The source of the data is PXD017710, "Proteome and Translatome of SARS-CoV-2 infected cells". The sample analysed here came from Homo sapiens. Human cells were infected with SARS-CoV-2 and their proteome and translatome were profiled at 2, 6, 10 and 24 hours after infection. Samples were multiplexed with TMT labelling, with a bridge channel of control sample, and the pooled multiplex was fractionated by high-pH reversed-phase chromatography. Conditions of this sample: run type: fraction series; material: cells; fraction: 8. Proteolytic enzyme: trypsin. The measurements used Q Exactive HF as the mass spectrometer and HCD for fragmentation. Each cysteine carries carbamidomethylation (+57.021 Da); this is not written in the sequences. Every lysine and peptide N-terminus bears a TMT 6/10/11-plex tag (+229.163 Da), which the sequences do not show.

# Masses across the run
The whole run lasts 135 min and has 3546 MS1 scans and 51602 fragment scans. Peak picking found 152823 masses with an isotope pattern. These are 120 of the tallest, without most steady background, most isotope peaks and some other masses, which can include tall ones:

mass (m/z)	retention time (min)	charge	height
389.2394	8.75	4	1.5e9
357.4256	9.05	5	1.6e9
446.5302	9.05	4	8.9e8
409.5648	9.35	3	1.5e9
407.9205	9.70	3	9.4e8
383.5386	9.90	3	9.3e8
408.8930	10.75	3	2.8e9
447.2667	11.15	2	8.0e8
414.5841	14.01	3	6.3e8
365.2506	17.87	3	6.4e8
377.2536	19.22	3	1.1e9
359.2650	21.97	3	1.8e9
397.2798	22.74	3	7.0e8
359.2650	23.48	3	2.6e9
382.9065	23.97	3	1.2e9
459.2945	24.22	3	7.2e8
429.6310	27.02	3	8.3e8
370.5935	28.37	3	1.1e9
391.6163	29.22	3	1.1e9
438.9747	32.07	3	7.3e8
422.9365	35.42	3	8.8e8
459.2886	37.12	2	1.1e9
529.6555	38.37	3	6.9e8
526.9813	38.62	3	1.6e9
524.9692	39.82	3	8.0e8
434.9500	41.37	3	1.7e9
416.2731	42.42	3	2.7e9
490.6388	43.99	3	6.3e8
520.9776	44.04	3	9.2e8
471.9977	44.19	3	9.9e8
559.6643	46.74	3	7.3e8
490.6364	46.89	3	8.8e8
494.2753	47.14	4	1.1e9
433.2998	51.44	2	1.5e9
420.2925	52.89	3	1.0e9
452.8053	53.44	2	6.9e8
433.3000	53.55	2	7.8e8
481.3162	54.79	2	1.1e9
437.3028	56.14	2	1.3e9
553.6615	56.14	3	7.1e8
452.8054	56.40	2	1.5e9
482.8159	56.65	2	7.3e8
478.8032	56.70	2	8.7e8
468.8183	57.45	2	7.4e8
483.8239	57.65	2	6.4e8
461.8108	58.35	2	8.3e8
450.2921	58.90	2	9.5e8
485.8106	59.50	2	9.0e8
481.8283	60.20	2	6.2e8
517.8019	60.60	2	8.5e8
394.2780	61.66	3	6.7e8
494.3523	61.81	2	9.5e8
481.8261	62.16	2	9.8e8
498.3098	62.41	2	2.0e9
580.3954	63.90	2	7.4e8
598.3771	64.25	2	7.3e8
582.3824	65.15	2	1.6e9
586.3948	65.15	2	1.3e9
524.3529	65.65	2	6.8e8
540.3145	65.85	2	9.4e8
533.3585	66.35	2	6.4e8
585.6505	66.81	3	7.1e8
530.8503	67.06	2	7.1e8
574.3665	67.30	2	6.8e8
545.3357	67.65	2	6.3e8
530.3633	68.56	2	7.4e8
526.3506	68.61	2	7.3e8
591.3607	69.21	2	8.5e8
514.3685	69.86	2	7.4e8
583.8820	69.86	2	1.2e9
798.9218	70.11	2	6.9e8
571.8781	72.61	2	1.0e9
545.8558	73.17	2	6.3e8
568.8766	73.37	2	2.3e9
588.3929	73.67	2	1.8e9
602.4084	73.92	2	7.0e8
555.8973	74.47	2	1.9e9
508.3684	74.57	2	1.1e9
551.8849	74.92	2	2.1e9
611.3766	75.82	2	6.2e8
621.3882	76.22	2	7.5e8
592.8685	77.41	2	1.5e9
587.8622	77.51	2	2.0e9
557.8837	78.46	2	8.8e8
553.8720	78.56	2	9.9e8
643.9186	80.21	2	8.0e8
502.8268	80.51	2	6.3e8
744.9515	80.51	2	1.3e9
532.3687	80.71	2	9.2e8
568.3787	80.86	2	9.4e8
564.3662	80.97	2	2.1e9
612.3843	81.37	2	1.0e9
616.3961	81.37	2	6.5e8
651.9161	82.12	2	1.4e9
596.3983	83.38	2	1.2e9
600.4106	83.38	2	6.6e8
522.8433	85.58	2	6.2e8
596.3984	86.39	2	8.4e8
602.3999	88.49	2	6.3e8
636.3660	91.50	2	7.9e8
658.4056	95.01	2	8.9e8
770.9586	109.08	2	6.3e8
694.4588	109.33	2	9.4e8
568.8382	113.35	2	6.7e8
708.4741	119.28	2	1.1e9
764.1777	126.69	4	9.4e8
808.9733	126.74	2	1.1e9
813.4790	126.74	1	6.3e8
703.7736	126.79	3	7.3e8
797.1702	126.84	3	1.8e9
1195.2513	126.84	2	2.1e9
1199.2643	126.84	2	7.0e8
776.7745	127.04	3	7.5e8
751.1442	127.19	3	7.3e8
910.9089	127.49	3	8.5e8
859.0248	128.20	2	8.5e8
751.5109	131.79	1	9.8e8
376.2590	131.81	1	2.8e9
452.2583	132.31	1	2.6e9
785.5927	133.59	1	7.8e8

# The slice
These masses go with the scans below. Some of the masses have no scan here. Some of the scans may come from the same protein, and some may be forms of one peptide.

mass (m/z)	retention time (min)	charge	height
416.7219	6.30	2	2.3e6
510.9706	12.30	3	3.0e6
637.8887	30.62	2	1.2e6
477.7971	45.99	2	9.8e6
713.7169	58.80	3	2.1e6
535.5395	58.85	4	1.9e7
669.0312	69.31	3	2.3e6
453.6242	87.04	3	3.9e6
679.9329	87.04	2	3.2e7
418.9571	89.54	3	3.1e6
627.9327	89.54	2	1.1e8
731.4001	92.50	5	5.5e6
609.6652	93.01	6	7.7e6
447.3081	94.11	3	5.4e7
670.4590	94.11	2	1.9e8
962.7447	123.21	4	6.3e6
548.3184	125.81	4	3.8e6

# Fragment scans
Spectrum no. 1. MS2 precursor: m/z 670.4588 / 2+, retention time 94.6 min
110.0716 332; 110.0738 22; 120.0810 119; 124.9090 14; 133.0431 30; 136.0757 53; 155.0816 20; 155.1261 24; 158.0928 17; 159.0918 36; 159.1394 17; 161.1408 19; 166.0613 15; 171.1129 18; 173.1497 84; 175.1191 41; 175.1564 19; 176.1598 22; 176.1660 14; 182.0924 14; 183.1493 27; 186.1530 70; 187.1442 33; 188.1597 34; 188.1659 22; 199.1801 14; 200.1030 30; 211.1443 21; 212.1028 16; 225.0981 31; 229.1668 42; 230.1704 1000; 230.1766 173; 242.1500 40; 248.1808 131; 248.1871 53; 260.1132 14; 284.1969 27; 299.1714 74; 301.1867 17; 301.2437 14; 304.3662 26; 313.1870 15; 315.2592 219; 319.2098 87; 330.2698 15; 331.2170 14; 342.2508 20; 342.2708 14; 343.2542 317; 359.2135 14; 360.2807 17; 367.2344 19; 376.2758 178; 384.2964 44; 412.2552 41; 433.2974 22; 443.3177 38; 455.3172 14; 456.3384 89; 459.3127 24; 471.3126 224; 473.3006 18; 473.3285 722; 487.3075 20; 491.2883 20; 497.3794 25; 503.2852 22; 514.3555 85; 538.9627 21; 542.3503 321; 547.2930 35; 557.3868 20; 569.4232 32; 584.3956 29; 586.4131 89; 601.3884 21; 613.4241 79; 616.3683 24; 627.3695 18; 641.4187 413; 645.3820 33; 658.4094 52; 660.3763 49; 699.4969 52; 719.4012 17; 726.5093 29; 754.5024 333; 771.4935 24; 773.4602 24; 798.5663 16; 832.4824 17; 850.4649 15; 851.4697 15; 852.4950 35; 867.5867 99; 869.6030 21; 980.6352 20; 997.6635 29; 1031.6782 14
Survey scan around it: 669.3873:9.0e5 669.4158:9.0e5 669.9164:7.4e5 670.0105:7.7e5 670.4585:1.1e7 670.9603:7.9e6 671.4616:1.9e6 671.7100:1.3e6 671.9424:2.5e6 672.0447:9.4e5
Putative peptide: LLIIGPQK
Reliability: possible, 45%
Other contenders: LLIIGQPK, possible, 40%
These differ by one swap of neighbours.
Ions assigned (best match):
376.2758 y1
601.3884 y3
658.4094 y4
771.4935 y5
997.6635 y7
343.2542 b1
456.3384 b2
569.4232 b3
487.3075 y2-17
980.6352 y7-17
315.2592 a1
230.1704 cleaved tag

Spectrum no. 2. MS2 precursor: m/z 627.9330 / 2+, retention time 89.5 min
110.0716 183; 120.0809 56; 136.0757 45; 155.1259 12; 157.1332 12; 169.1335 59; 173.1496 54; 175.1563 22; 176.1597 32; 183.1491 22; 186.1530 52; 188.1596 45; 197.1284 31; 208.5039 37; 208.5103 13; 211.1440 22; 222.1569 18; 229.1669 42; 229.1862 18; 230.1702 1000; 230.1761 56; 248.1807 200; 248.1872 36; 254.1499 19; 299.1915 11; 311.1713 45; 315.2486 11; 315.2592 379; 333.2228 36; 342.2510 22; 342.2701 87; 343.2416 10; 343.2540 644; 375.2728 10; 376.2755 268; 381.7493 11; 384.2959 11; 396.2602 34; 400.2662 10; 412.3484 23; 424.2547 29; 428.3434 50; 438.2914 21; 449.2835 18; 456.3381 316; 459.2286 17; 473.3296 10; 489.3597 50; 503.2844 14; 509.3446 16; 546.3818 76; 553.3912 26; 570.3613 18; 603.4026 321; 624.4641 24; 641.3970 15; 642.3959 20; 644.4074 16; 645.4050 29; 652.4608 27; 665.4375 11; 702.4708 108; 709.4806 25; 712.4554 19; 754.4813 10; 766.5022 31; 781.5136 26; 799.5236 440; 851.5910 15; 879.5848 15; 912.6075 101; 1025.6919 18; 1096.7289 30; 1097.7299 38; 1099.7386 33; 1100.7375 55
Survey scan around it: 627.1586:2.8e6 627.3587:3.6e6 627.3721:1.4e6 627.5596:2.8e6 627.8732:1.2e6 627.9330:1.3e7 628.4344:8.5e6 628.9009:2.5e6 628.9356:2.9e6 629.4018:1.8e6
Putative peptide: ILPVGGIK
Reliability: confident, 99%
Ions assigned:
376.2755 y1
489.3597 y2
546.3818 y3
603.4026 y4
702.4708 y5
799.5236 y6
400.2662 y6(2+)
912.6075 y7
343.2540 b1
456.3381 b2
553.3912 b3
652.4608 b4
709.4806 b5
766.5022 b6
879.5848 b7
315.2592 a1
428.3434 a2
624.4641 a4
851.5910 a7
169.1335 int PV-28
183.1491 int LP-28
197.1284 int PV
211.1440 int LP
254.1499 int PVG
311.1713 int PVGG
424.2547 int PVGGI
230.1702 cleaved tag

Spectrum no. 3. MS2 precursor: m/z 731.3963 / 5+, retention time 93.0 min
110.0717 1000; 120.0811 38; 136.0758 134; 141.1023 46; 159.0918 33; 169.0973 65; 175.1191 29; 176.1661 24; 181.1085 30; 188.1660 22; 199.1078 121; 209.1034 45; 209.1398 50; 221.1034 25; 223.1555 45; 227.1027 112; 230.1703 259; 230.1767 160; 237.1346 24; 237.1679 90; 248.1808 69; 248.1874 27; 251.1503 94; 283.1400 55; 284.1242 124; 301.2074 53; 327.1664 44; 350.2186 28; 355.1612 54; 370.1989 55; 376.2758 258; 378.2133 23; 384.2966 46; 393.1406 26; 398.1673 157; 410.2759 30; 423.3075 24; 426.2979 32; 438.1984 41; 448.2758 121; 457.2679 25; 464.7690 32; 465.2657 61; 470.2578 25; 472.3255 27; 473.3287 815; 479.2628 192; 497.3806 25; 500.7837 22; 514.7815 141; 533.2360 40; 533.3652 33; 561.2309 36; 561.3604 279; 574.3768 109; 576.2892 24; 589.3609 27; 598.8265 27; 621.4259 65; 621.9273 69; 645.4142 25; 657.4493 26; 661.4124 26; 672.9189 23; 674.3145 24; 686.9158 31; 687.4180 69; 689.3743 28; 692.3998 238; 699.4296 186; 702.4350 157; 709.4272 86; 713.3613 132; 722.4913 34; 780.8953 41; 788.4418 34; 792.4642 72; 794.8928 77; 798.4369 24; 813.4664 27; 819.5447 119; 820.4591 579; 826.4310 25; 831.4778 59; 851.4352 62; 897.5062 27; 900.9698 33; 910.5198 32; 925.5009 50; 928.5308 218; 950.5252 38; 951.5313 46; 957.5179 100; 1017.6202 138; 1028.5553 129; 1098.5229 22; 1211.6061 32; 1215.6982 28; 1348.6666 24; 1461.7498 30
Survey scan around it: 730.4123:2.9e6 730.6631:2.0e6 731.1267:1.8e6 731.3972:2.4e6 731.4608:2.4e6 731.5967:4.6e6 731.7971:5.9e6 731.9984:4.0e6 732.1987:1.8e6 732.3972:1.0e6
Putative peptide: AFLMQHAPANDYLVTSHIHLHVPEGATPK
Reliability: confident, 99%
Ions assigned:
376.2758 y1
473.3287 y2
237.1679 y2(2+)
574.3768 y3
645.4142 y4
702.4350 y5
831.4778 y6
928.5308 y7
464.7690 y7(2+)
301.2074 b1
448.2758 b2
561.3604 b3
692.3998 b4
820.4591 b5
957.5179 b6
479.2628 b6(2+)
1028.5553 b7
514.7815 b7(2+)
598.8265 b9(2+)
713.3613 b11(2+)
794.8928 b12(2+)
851.4352 b13(2+)
900.9698 b14(2+)
813.4664 y6-18
910.5198 y7-18
470.2578 b6-18(2+)
533.3652 a3
792.4642 a5
141.1023 int AP-28
169.0973 int AP
181.1085 int HA-28
199.1078 int TP
209.1034 int HA
209.1398 int HV-28
223.1555 int HI-28
227.1027 int PE
237.1346 int HV
251.1503 int HI
283.1400 int PAN
284.1242 int PEG
327.1664 int GATP
350.2186 int LHV
355.1612 int PEGA
393.1406 int NDY
398.1673 int PAND
561.2309 int PANDY
674.3145 int PANDYL
110.0717 imm(H)
120.0811 imm(F)
136.0758 imm(Y)
230.1703 cleaved tag

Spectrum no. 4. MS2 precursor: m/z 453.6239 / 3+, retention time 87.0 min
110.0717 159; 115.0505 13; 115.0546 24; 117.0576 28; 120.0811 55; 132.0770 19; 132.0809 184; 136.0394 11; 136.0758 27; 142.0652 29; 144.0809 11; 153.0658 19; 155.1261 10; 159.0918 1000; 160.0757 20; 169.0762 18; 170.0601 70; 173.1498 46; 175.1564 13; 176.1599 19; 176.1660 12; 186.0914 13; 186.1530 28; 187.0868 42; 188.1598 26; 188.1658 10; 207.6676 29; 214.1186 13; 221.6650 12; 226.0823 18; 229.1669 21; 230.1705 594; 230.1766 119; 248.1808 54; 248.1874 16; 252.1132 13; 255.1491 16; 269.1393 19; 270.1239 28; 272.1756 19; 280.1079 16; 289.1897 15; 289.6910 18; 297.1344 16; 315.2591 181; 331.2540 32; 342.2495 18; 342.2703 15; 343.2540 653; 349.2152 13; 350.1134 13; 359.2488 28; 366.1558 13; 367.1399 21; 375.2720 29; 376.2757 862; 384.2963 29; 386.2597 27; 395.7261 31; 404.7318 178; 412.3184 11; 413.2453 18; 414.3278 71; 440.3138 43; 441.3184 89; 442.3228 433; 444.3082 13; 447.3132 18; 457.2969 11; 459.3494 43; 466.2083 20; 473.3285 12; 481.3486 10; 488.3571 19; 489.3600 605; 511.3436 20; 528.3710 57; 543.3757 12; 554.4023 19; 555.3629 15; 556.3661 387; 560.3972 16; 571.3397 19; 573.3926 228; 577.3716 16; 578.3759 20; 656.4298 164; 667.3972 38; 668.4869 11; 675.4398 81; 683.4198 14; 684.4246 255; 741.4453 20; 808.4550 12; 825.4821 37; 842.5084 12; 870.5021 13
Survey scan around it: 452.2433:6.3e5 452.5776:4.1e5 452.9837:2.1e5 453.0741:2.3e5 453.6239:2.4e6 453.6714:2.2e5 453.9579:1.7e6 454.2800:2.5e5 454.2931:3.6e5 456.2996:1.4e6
Putative peptide: LVNQWIK
Reliability: confident, 99%
Ions assigned:
376.2757 y1
489.3600 y2
675.4398 y3
343.2540 b1
442.3228 b2
556.3661 b3
684.4246 b4
870.5021 b5
359.2488 y1-17
667.3972 b4-17
315.2591 a1
414.3278 a2
528.3710 a3
656.4298 a4
842.5084 a5
214.1186 int VN
159.0918 imm(W)
230.1705 cleaved tag

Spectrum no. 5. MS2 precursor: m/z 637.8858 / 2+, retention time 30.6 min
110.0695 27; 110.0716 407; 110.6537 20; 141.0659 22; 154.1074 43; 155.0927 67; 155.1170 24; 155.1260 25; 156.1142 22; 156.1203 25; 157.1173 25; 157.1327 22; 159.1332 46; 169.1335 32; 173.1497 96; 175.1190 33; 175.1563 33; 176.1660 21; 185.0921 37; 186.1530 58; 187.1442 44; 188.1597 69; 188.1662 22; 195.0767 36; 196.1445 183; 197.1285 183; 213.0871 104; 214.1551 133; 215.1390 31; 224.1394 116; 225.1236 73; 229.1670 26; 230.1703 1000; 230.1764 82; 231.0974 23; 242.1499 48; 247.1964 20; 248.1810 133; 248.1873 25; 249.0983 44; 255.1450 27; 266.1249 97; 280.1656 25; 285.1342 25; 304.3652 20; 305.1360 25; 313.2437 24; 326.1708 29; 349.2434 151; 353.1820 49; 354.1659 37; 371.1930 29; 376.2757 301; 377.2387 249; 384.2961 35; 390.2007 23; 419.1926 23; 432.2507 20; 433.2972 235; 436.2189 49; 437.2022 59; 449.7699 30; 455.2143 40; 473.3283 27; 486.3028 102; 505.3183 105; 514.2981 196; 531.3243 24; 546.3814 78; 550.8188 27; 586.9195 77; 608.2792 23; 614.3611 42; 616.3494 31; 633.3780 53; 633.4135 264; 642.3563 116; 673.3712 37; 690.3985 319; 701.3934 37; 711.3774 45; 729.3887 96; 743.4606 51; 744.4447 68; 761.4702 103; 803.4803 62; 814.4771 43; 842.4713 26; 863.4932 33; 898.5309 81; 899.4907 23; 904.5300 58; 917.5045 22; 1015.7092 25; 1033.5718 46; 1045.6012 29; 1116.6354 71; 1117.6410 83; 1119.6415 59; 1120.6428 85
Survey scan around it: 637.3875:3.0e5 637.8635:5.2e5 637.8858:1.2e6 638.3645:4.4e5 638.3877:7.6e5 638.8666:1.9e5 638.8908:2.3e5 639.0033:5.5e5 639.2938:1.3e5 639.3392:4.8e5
Putative peptide: FHQSIGK
Reliability: confident, 99%
Ions assigned:
376.2757 y1
433.2972 y2
546.3814 y3
633.4135 y4
761.4702 y5
898.5309 y6
449.7699 y6(2+)
377.2387 b1
514.2981 b2
642.3563 b3
729.3887 b4
842.4713 b5
899.4907 b6
743.4606 y5-18
744.4447 y5-17
711.3774 b4-18
349.2434 a1
486.3028 a2
614.3611 a3
701.3934 a4
814.4771 a5
110.0716 imm(H)
230.1703 cleaved tag

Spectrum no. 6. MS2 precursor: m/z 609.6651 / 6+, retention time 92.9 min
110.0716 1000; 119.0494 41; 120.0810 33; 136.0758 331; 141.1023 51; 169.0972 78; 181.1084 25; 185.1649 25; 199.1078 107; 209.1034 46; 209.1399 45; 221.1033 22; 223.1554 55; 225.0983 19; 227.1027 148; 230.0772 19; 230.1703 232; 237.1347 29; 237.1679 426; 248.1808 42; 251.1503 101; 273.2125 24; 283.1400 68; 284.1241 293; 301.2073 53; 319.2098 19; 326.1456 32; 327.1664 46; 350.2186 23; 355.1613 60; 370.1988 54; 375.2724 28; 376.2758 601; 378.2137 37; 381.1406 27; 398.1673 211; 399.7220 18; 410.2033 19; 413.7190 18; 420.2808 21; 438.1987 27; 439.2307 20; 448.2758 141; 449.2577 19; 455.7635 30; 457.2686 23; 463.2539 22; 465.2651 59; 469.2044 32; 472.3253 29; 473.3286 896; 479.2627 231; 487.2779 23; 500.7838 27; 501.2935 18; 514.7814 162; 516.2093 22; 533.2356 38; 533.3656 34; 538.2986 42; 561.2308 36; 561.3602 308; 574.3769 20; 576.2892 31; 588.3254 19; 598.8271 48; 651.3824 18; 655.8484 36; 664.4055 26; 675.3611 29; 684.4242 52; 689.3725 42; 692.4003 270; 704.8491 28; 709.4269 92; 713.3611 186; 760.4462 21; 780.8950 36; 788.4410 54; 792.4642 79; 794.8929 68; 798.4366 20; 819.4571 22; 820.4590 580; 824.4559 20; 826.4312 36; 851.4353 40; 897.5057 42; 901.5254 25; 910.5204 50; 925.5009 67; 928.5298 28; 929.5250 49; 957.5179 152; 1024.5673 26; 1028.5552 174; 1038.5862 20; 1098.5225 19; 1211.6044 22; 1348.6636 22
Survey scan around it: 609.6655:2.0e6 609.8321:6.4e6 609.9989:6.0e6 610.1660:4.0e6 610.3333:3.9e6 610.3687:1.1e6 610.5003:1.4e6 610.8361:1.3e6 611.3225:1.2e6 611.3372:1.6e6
The same neutral mass as scan 3, in a different charge state and at about the same time. Shared peaks include scan 3's b11(2+), b12(2+), b13(2+), y1, y2, y2(2+), y3 and y7.
Putative peptide: AFLMQHAPANDYLVTSHIHLHVPEGATPK
Reliability: confident, 99%
Ions assigned:
376.2758 y1
473.3286 y2
237.1679 y2(2+)
574.3769 y3
928.5298 y7
301.2073 b1
448.2758 b2
561.3602 b3
692.4003 b4
820.4590 b5
957.5179 b6
479.2627 b6(2+)
1028.5552 b7
514.7814 b7(2+)
598.8271 b9(2+)
655.8484 b10(2+)
713.3611 b11(2+)
794.8929 b12(2+)
851.4353 b13(2+)
684.4242 y5-18
910.5204 y7-18
455.7635 y7-18(2+)
824.4559 y13-17(2+)
704.8491 b11-17(2+)
273.2125 a1
420.2808 a2
533.3656 a3
664.4055 a4
792.4642 a5
929.5250 a6
141.1023 int AP-28
169.0972 int AP
181.1084 int HA-28
199.1078 int TP
209.1034 int HA
209.1399 int HV-28
223.1554 int HI-28
225.0983 int SH
227.1027 int PE
230.0772 int ND
237.1347 int HV
251.1503 int HI
283.1400 int PAN
284.1241 int PEG
326.1456 int TSH
327.1664 int GATP
350.2186 int LHV
355.1613 int PEGA
398.1673 int PAND
439.2307 int TSHI
487.2779 int HLHV
501.2935 int HIHL
561.2308 int PANDY
110.0716 imm(H)
120.0810 imm(F)
136.0758 imm(Y)
230.1703 cleaved tag

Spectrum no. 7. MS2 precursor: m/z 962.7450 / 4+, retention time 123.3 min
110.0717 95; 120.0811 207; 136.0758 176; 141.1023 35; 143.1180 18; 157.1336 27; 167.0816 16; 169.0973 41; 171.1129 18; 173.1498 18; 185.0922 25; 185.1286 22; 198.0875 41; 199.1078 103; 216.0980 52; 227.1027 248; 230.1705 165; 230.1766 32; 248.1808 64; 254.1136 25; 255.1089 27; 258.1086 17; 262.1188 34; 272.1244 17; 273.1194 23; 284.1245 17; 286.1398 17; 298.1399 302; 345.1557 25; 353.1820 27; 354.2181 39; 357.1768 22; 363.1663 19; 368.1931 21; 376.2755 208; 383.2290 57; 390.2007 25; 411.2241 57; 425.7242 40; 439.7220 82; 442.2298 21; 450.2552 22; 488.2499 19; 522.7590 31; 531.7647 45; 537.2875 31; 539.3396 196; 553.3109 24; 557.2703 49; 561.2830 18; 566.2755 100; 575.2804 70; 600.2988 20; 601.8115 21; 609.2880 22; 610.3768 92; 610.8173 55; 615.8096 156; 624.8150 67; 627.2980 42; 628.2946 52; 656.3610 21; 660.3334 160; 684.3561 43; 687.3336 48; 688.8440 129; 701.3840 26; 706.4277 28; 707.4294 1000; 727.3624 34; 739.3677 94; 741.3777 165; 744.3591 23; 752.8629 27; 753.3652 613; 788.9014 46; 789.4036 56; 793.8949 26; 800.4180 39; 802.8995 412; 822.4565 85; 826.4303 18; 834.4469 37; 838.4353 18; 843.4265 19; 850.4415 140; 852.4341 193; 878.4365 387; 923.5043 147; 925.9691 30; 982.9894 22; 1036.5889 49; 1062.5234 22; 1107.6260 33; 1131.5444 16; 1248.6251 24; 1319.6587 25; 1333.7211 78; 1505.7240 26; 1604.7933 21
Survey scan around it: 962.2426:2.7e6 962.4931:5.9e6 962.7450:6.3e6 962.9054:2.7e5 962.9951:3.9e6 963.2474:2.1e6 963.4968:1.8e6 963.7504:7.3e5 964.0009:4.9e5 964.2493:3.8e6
Putative peptide: GYSFGHPSSVAGEVVFNTGLGGYPEAITDPAYK via the M+2 peak
Reliability: confident, 99%
Ions assigned:
376.2755 y1
539.3396 y2
610.3768 y3
707.4294 y4
354.2181 y4(2+)
822.4565 y5
923.5043 y6
1036.5889 y7
1107.6260 y8
1333.7211 y10
450.2552 b2
537.2875 b3
684.3561 b4
741.3777 b5
878.4365 b6
439.7220 b6(2+)
488.2499 b7(2+)
1062.5234 b8
531.7647 b8(2+)
575.2804 b9(2+)
1248.6251 b10
624.8150 b10(2+)
1319.6587 b11
660.3334 b11(2+)
688.8440 b12(2+)
1505.7240 b13
753.3652 b13(2+)
1604.7933 b14
802.8995 b14(2+)
852.4341 b15(2+)
925.9691 b16(2+)
982.9894 b17(2+)
522.7590 b8-18(2+)
1131.5444 b9-18
566.2755 b9-18(2+)
615.8096 b10-18(2+)
744.3591 b13-18(2+)
793.8949 b14-18(2+)
843.4265 b15-18(2+)
656.3610 a4
850.4415 a6
141.1023 int PA-28
143.1180 int VA-28
157.1336 int AI-28
167.0816 int PS-18
169.0973 int PA
171.1129 int VA
185.0922 int PS
185.1286 int AI
198.0875 int NT-18
199.1078 int PE-28
216.0980 int NT
227.1027 int PE
254.1136 int PSS-18
255.1089 int NTG-18
258.1086 int AGE
262.1188 int FN
272.1244 int PSS
273.1194 int NTG
284.1245 int DPA
286.1398 int GEV
298.1399 int PEA
345.1557 int FNT-18
357.1768 int VAGE
363.1663 int FNT
411.2241 int PEAI
442.2298 int PSSVA
627.2980 int PEAITD
110.0717 imm(H)
120.0811 imm(F)
136.0758 imm(Y)
230.1705 cleaved tag

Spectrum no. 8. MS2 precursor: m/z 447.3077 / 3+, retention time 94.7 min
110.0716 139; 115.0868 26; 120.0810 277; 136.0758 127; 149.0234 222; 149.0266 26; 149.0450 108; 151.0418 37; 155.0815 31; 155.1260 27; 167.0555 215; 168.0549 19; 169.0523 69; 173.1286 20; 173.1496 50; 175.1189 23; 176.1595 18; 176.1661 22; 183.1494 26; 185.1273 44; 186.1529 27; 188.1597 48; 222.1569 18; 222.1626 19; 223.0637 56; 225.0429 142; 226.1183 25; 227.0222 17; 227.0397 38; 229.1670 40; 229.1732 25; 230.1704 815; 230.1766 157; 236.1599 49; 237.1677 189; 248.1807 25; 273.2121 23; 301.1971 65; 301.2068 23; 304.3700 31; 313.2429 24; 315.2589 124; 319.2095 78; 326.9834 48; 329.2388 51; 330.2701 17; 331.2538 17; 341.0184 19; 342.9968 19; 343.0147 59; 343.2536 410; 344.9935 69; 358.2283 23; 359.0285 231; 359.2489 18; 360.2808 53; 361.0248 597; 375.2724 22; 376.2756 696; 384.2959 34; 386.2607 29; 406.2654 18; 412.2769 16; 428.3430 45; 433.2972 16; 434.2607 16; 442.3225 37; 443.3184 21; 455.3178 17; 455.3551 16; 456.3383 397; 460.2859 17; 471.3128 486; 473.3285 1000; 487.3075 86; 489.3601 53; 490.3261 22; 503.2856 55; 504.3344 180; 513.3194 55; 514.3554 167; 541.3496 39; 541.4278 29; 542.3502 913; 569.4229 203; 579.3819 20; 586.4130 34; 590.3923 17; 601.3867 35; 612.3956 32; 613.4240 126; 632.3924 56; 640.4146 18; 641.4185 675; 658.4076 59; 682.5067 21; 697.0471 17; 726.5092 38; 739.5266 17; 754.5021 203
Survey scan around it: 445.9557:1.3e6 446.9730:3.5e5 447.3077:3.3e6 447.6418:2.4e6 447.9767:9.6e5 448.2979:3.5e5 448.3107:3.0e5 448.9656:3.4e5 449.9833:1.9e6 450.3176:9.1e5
Putative peptide: LLIIGPQK
Reliability: confident, 99%
Ions assigned:
376.2756 y1
504.3344 y2
601.3867 y3
301.1971 y3(2+)
658.4076 y4
343.2536 b1
456.3383 b2
569.4229 b3
682.5067 b4
739.5266 b5
359.2489 y1-17
487.3075 y2-17
315.2589 a1
428.3430 a2
541.4278 a3
230.1704 cleaved tag

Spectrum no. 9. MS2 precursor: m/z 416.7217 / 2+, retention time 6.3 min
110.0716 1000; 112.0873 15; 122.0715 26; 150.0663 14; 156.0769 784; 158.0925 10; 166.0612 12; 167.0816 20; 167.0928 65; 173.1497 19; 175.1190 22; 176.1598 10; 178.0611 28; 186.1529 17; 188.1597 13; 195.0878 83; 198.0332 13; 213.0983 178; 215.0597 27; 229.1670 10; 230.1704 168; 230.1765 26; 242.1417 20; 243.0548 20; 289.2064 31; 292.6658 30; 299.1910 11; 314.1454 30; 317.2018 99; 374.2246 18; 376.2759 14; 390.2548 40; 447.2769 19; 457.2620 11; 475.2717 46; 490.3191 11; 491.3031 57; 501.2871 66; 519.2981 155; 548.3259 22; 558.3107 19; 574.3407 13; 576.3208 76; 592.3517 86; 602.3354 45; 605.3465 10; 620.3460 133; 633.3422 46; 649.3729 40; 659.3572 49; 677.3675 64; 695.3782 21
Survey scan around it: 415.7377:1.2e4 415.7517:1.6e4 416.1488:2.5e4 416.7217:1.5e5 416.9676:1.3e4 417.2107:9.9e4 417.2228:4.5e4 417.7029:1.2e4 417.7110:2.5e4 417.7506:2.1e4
Putative peptide: unidentified

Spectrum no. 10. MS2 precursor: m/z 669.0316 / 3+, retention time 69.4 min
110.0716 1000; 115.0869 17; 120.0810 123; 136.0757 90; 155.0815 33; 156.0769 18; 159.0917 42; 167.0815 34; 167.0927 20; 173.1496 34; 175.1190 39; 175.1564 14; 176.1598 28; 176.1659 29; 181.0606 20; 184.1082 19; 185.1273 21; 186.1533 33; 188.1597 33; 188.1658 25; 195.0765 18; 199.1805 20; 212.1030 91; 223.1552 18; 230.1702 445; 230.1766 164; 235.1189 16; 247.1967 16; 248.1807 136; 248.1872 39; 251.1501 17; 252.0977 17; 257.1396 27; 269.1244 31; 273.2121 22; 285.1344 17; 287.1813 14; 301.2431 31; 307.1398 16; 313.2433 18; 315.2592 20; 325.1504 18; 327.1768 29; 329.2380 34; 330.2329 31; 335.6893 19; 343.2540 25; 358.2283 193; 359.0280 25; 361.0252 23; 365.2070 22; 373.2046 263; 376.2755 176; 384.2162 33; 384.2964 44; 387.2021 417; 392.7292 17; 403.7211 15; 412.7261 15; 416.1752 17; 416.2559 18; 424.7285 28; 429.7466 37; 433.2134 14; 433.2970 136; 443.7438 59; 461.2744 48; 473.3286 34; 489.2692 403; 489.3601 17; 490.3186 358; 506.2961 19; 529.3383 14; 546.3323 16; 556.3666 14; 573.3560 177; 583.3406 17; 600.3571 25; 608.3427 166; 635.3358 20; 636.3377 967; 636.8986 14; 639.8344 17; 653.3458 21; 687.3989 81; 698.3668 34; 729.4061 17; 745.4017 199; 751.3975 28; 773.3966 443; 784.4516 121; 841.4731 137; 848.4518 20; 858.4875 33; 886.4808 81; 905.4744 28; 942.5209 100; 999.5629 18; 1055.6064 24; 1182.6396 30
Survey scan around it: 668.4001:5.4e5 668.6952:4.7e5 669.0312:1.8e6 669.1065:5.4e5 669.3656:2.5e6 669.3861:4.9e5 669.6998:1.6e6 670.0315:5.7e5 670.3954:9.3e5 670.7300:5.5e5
Putative peptide: QMFHIITGPNM(ox)GGK
Reliability: confident, 99%
Ions assigned:
376.2755 y1
433.2970 y2
490.3186 y3
751.3975 y5
848.4518 y6
424.7285 y6(2+)
905.4744 y7
358.2283 b1
489.2692 b2
636.3377 b3
773.3966 b4
387.2021 b4(2+)
886.4808 b5
443.7438 b5(2+)
999.5629 b6
573.3560 y4-64
687.3989 y5-64
784.4516 y6-64
392.7292 y6-64(2+)
841.4731 y7-64
942.5209 y8-64
1055.6064 y9-64
330.2329 a1
461.2744 a2
608.3427 a3
745.4017 a4
858.4875 a5
155.0815 int GP
184.1082 int PN-28
212.1030 int PN
223.1552 int HI-28
251.1501 int HI
257.1396 int FH-28
269.1244 int GPN
285.1344 int FH
416.1752 int MFH
110.0716 imm(H)
120.0810 imm(F)
230.1702 cleaved tag

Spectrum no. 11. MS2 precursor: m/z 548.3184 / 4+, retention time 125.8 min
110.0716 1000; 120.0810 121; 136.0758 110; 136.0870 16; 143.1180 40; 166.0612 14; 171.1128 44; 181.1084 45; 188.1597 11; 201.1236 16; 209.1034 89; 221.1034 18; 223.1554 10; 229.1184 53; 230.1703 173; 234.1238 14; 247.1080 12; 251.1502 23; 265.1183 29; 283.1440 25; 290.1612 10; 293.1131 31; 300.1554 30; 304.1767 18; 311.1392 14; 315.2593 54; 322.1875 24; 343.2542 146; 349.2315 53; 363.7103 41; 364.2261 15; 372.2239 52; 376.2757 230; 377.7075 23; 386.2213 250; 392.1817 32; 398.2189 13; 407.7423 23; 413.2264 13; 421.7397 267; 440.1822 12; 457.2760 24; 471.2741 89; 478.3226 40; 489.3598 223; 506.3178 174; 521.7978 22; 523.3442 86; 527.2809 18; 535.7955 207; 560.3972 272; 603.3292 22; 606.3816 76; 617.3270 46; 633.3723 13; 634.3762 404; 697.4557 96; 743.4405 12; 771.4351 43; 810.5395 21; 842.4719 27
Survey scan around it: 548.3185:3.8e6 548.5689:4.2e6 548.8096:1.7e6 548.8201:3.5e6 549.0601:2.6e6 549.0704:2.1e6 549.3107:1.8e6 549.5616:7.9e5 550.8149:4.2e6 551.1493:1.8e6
Putative peptide: LYQHAVEYFLHAIK
Reliability: confident, 99%
Ions assigned:
376.2757 y1
489.3598 y2
560.3972 y3
697.4557 y4
349.2315 y4(2+)
810.5395 y5
343.2542 b1
506.3178 b2
634.3762 b3
771.4351 b4
386.2213 b4(2+)
842.4719 b5
421.7397 b5(2+)
471.2741 b6(2+)
535.7955 b7(2+)
617.3270 b8(2+)
377.7075 b4-17(2+)
413.2264 b5-17(2+)
527.2809 b7-17(2+)
315.2593 a1
478.3226 a2
606.3816 a3
743.4405 a4
143.1180 int AV-28
171.1128 int AV
181.1084 int HA-28
201.1236 int VE-28
209.1034 int HA
223.1554 int LH-28
229.1184 int VE
251.1502 int LH
265.1183 int EY-28
283.1440 int YF-28
293.1131 int EY
300.1554 int AVE
311.1392 int YF
322.1875 int LHA
392.1817 int VEY
398.2189 int FLH
440.1822 int EYF
110.0716 imm(H)
120.0810 imm(F)
136.0758 imm(Y)
230.1703 cleaved tag

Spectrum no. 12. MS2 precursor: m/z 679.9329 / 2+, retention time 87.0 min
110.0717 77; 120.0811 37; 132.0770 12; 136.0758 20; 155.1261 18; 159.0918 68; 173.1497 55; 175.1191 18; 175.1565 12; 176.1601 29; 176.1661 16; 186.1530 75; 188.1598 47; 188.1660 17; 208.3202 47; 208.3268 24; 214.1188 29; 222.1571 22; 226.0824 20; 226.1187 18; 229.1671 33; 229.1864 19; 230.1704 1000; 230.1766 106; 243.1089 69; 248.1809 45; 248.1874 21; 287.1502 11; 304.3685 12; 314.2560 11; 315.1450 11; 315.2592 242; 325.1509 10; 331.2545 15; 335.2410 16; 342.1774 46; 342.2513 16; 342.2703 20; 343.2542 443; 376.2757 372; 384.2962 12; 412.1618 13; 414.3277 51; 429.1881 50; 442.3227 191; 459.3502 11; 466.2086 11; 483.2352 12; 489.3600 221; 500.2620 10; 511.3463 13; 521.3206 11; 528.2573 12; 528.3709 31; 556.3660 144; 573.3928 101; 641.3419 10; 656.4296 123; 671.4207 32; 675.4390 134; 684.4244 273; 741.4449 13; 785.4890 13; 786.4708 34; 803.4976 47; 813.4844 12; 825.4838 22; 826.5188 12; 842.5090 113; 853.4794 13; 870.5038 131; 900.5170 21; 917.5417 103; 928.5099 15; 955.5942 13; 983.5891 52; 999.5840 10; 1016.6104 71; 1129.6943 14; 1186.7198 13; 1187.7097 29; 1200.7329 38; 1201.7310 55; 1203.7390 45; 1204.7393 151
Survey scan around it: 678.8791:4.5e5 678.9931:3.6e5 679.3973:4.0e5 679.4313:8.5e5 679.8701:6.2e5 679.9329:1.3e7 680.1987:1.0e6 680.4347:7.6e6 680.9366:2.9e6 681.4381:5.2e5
The same neutral mass as scan 4, at another charge and at about the same time. Recurring here: scan 4's b1, b2, b3, b4, b5, y1, y2 and y3.
Putative peptide: LVNQWIK
Reliability: confident, 99%
Ions assigned:
376.2757 y1
489.3600 y2
675.4390 y3
803.4976 y4
917.5417 y5
1016.6104 y6
343.2542 b1
442.3227 b2
556.3660 b3
684.4244 b4
870.5038 b5
983.5891 b6
785.4890 y4-18
786.4708 y4-17
900.5170 y5-17
999.5840 y6-17
853.4794 b5-17
315.2592 a1
414.3277 a2
528.3709 a3
656.4296 a4
842.5090 a5
955.5942 a6
671.4207 prec-17(2+)
214.1188 int VN
243.1089 int NQ
287.1502 int QW-28
315.1450 int QW
342.1774 int VNQ
429.1881 int NQW
528.2573 int VNQW
159.0918 imm(W)
230.1704 cleaved tag

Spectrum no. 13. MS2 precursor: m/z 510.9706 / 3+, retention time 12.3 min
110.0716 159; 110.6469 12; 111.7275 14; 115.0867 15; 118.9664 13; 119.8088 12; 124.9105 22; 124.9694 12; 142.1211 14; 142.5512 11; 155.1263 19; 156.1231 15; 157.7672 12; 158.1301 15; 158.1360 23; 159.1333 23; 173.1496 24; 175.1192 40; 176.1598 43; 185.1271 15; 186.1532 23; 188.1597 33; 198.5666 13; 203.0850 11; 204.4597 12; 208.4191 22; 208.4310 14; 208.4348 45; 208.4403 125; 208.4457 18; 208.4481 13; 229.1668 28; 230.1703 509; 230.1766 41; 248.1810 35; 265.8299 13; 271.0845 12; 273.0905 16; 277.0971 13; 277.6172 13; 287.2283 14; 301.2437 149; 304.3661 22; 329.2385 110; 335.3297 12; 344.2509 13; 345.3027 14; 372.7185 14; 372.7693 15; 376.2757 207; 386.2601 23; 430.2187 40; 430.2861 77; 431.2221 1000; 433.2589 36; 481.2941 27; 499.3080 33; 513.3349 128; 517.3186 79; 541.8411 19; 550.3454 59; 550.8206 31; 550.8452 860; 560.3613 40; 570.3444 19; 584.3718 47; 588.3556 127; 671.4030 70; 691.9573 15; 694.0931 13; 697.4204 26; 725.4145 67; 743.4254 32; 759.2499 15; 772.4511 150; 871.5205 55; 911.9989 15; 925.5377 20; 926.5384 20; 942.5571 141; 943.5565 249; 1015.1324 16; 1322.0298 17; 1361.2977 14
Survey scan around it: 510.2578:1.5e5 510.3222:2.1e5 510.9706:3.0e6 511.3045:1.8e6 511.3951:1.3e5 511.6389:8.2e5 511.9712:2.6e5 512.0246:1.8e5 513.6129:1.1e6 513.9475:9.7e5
Putative peptide: no confident match

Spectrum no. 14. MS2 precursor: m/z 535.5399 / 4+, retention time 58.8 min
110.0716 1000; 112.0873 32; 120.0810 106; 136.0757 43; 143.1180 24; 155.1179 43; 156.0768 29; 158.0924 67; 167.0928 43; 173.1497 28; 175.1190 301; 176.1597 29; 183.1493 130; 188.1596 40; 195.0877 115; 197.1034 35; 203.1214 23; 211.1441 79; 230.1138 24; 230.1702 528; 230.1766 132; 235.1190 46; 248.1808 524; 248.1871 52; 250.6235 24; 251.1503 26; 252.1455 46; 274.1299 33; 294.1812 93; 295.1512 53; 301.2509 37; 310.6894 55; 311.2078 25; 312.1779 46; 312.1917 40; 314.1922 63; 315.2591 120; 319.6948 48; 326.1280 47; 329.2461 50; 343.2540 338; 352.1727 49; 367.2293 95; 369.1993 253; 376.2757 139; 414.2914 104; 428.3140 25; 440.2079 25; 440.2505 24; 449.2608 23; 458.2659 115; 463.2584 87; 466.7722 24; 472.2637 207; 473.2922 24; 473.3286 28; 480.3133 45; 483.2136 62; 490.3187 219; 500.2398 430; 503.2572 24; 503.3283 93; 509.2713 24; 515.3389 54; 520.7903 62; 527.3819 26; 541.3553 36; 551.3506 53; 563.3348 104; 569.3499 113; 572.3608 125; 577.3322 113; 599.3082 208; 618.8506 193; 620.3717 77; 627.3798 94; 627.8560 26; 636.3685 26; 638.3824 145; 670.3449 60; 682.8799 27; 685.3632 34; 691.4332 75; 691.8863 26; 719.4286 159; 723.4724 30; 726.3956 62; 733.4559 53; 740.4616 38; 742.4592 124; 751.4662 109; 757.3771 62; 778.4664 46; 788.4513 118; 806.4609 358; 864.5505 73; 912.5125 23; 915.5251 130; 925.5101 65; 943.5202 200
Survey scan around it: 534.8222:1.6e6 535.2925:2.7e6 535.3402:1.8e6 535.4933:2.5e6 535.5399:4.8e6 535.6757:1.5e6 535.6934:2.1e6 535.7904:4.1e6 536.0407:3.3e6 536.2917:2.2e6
Putative peptide: LATGFSHPLTQSAVMGHR
Reliability: confident, 99%
Ions assigned:
175.1190 y1
312.1779 y2
369.1993 y3
500.2398 y4
250.6235 y4(2+)
599.3082 y5
670.3449 y6
757.3771 y7
343.2540 b1
414.2914 b2
515.3389 b3
572.3608 b4
719.4286 b5
806.4609 b6
943.5202 b7
472.2637 b7(2+)
520.7903 b8(2+)
577.3322 b9(2+)
627.8560 b10(2+)
691.8863 b11(2+)
158.0924 y1-17
295.1512 y2-17
352.1727 y3-17
483.2136 y4-17
788.4513 b6-18
925.5101 b7-18
463.2584 b7-18(2+)
618.8506 b10-18(2+)
682.8799 b11-18(2+)
726.3956 b12-18(2+)
315.2591 a1
691.4332 a5
778.4664 a6
915.5251 a7
167.0928 int GH-28
183.1493 int PL-28
195.0877 int GH
211.1441 int PL
230.1138 int TQ
235.1190 int HP
294.1812 int PLT-18
312.1917 int PLT
326.1280 int MGH
440.2505 int PLTQ
110.0716 imm(H)
112.0873 imm(R-17)
120.0810 imm(F)
230.1702 cleaved tag

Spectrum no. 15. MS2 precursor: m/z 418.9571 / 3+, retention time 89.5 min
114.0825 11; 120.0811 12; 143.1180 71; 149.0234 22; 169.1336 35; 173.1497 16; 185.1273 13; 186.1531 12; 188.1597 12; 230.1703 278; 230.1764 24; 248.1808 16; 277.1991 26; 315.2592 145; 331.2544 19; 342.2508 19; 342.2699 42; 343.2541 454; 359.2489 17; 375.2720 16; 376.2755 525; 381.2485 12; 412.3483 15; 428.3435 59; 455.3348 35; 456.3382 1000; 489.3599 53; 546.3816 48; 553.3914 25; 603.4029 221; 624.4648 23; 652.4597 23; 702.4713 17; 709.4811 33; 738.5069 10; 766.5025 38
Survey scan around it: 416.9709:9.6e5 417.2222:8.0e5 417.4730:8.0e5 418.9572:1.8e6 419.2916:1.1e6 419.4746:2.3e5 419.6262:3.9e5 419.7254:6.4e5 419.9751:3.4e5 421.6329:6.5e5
The same neutral mass as scan 2, at another charge and at about the same time. Recurring here: that scan's b4, b5, b6, y1, y2, y3, y4 and y5.
Putative peptide: ILPVGGIK
Reliability: confident, 98%
Ions assigned:
376.2755 y1
489.3599 y2
546.3816 y3
603.4029 y4
702.4713 y5
343.2541 b1
456.3382 b2
553.3914 b3
652.4597 b4
709.4811 b5
766.5025 b6
359.2489 y1-17
315.2592 a1
428.3435 a2
624.4648 a4
738.5069 a6
230.1703 cleaved tag

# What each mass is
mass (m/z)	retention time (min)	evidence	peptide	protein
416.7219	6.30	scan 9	unassigned	-
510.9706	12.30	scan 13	unassigned	-
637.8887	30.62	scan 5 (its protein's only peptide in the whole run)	FHQSIGK	ASH2L (rests on one peptide)
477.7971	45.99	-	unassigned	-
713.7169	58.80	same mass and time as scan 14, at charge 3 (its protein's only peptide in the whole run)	LATGFSHPLTQSAVMGHR	CYBC1 (rests on one peptide)
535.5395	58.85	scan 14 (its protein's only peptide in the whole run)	LATGFSHPLTQSAVMGHR	CYBC1 (rests on one peptide)
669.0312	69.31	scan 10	QMFHIITGPNM(ox)GGK	MSH2
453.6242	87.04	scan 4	LVNQWIK	MSH2
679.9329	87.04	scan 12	LVNQWIK	MSH2
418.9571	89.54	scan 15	ILPVGGIK	LONP1
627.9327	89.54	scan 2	ILPVGGIK	LONP1
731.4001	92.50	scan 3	AFLMQHAPANDYLVTSHIHLHVPEGATPK	LONP1
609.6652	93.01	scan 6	AFLMQHAPANDYLVTSHIHLHVPEGATPK	LONP1
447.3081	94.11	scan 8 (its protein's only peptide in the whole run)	LLIIGPQK	NDST1 (rests on one peptide)
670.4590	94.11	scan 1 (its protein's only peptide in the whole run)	LLIIGPQK (only a guess)	NDST1, if the peptide is right (rests on one peptide)
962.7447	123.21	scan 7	GYSFGHPSSVAGEVVFNTGLGGYPEAITDPAYK via the M+2 peak	CPS1
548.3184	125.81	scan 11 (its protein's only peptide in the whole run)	LYQHAVEYFLHAIK	VPS4A (rests on one peptide)

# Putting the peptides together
- Scans 2, 3, 6 and 15: 2 peptides of Lon protease homolog, mitochondrial (LONP1, P36776). These scans cover residues 823-851 and 889-896 of its 959 residues.
- Scans 4, 10 and 12: 2 peptides of DNA mismatch repair protein Msh2 (MSH2, P43246). These scans cover residues 341-347 and 662-675 of its 934 residues.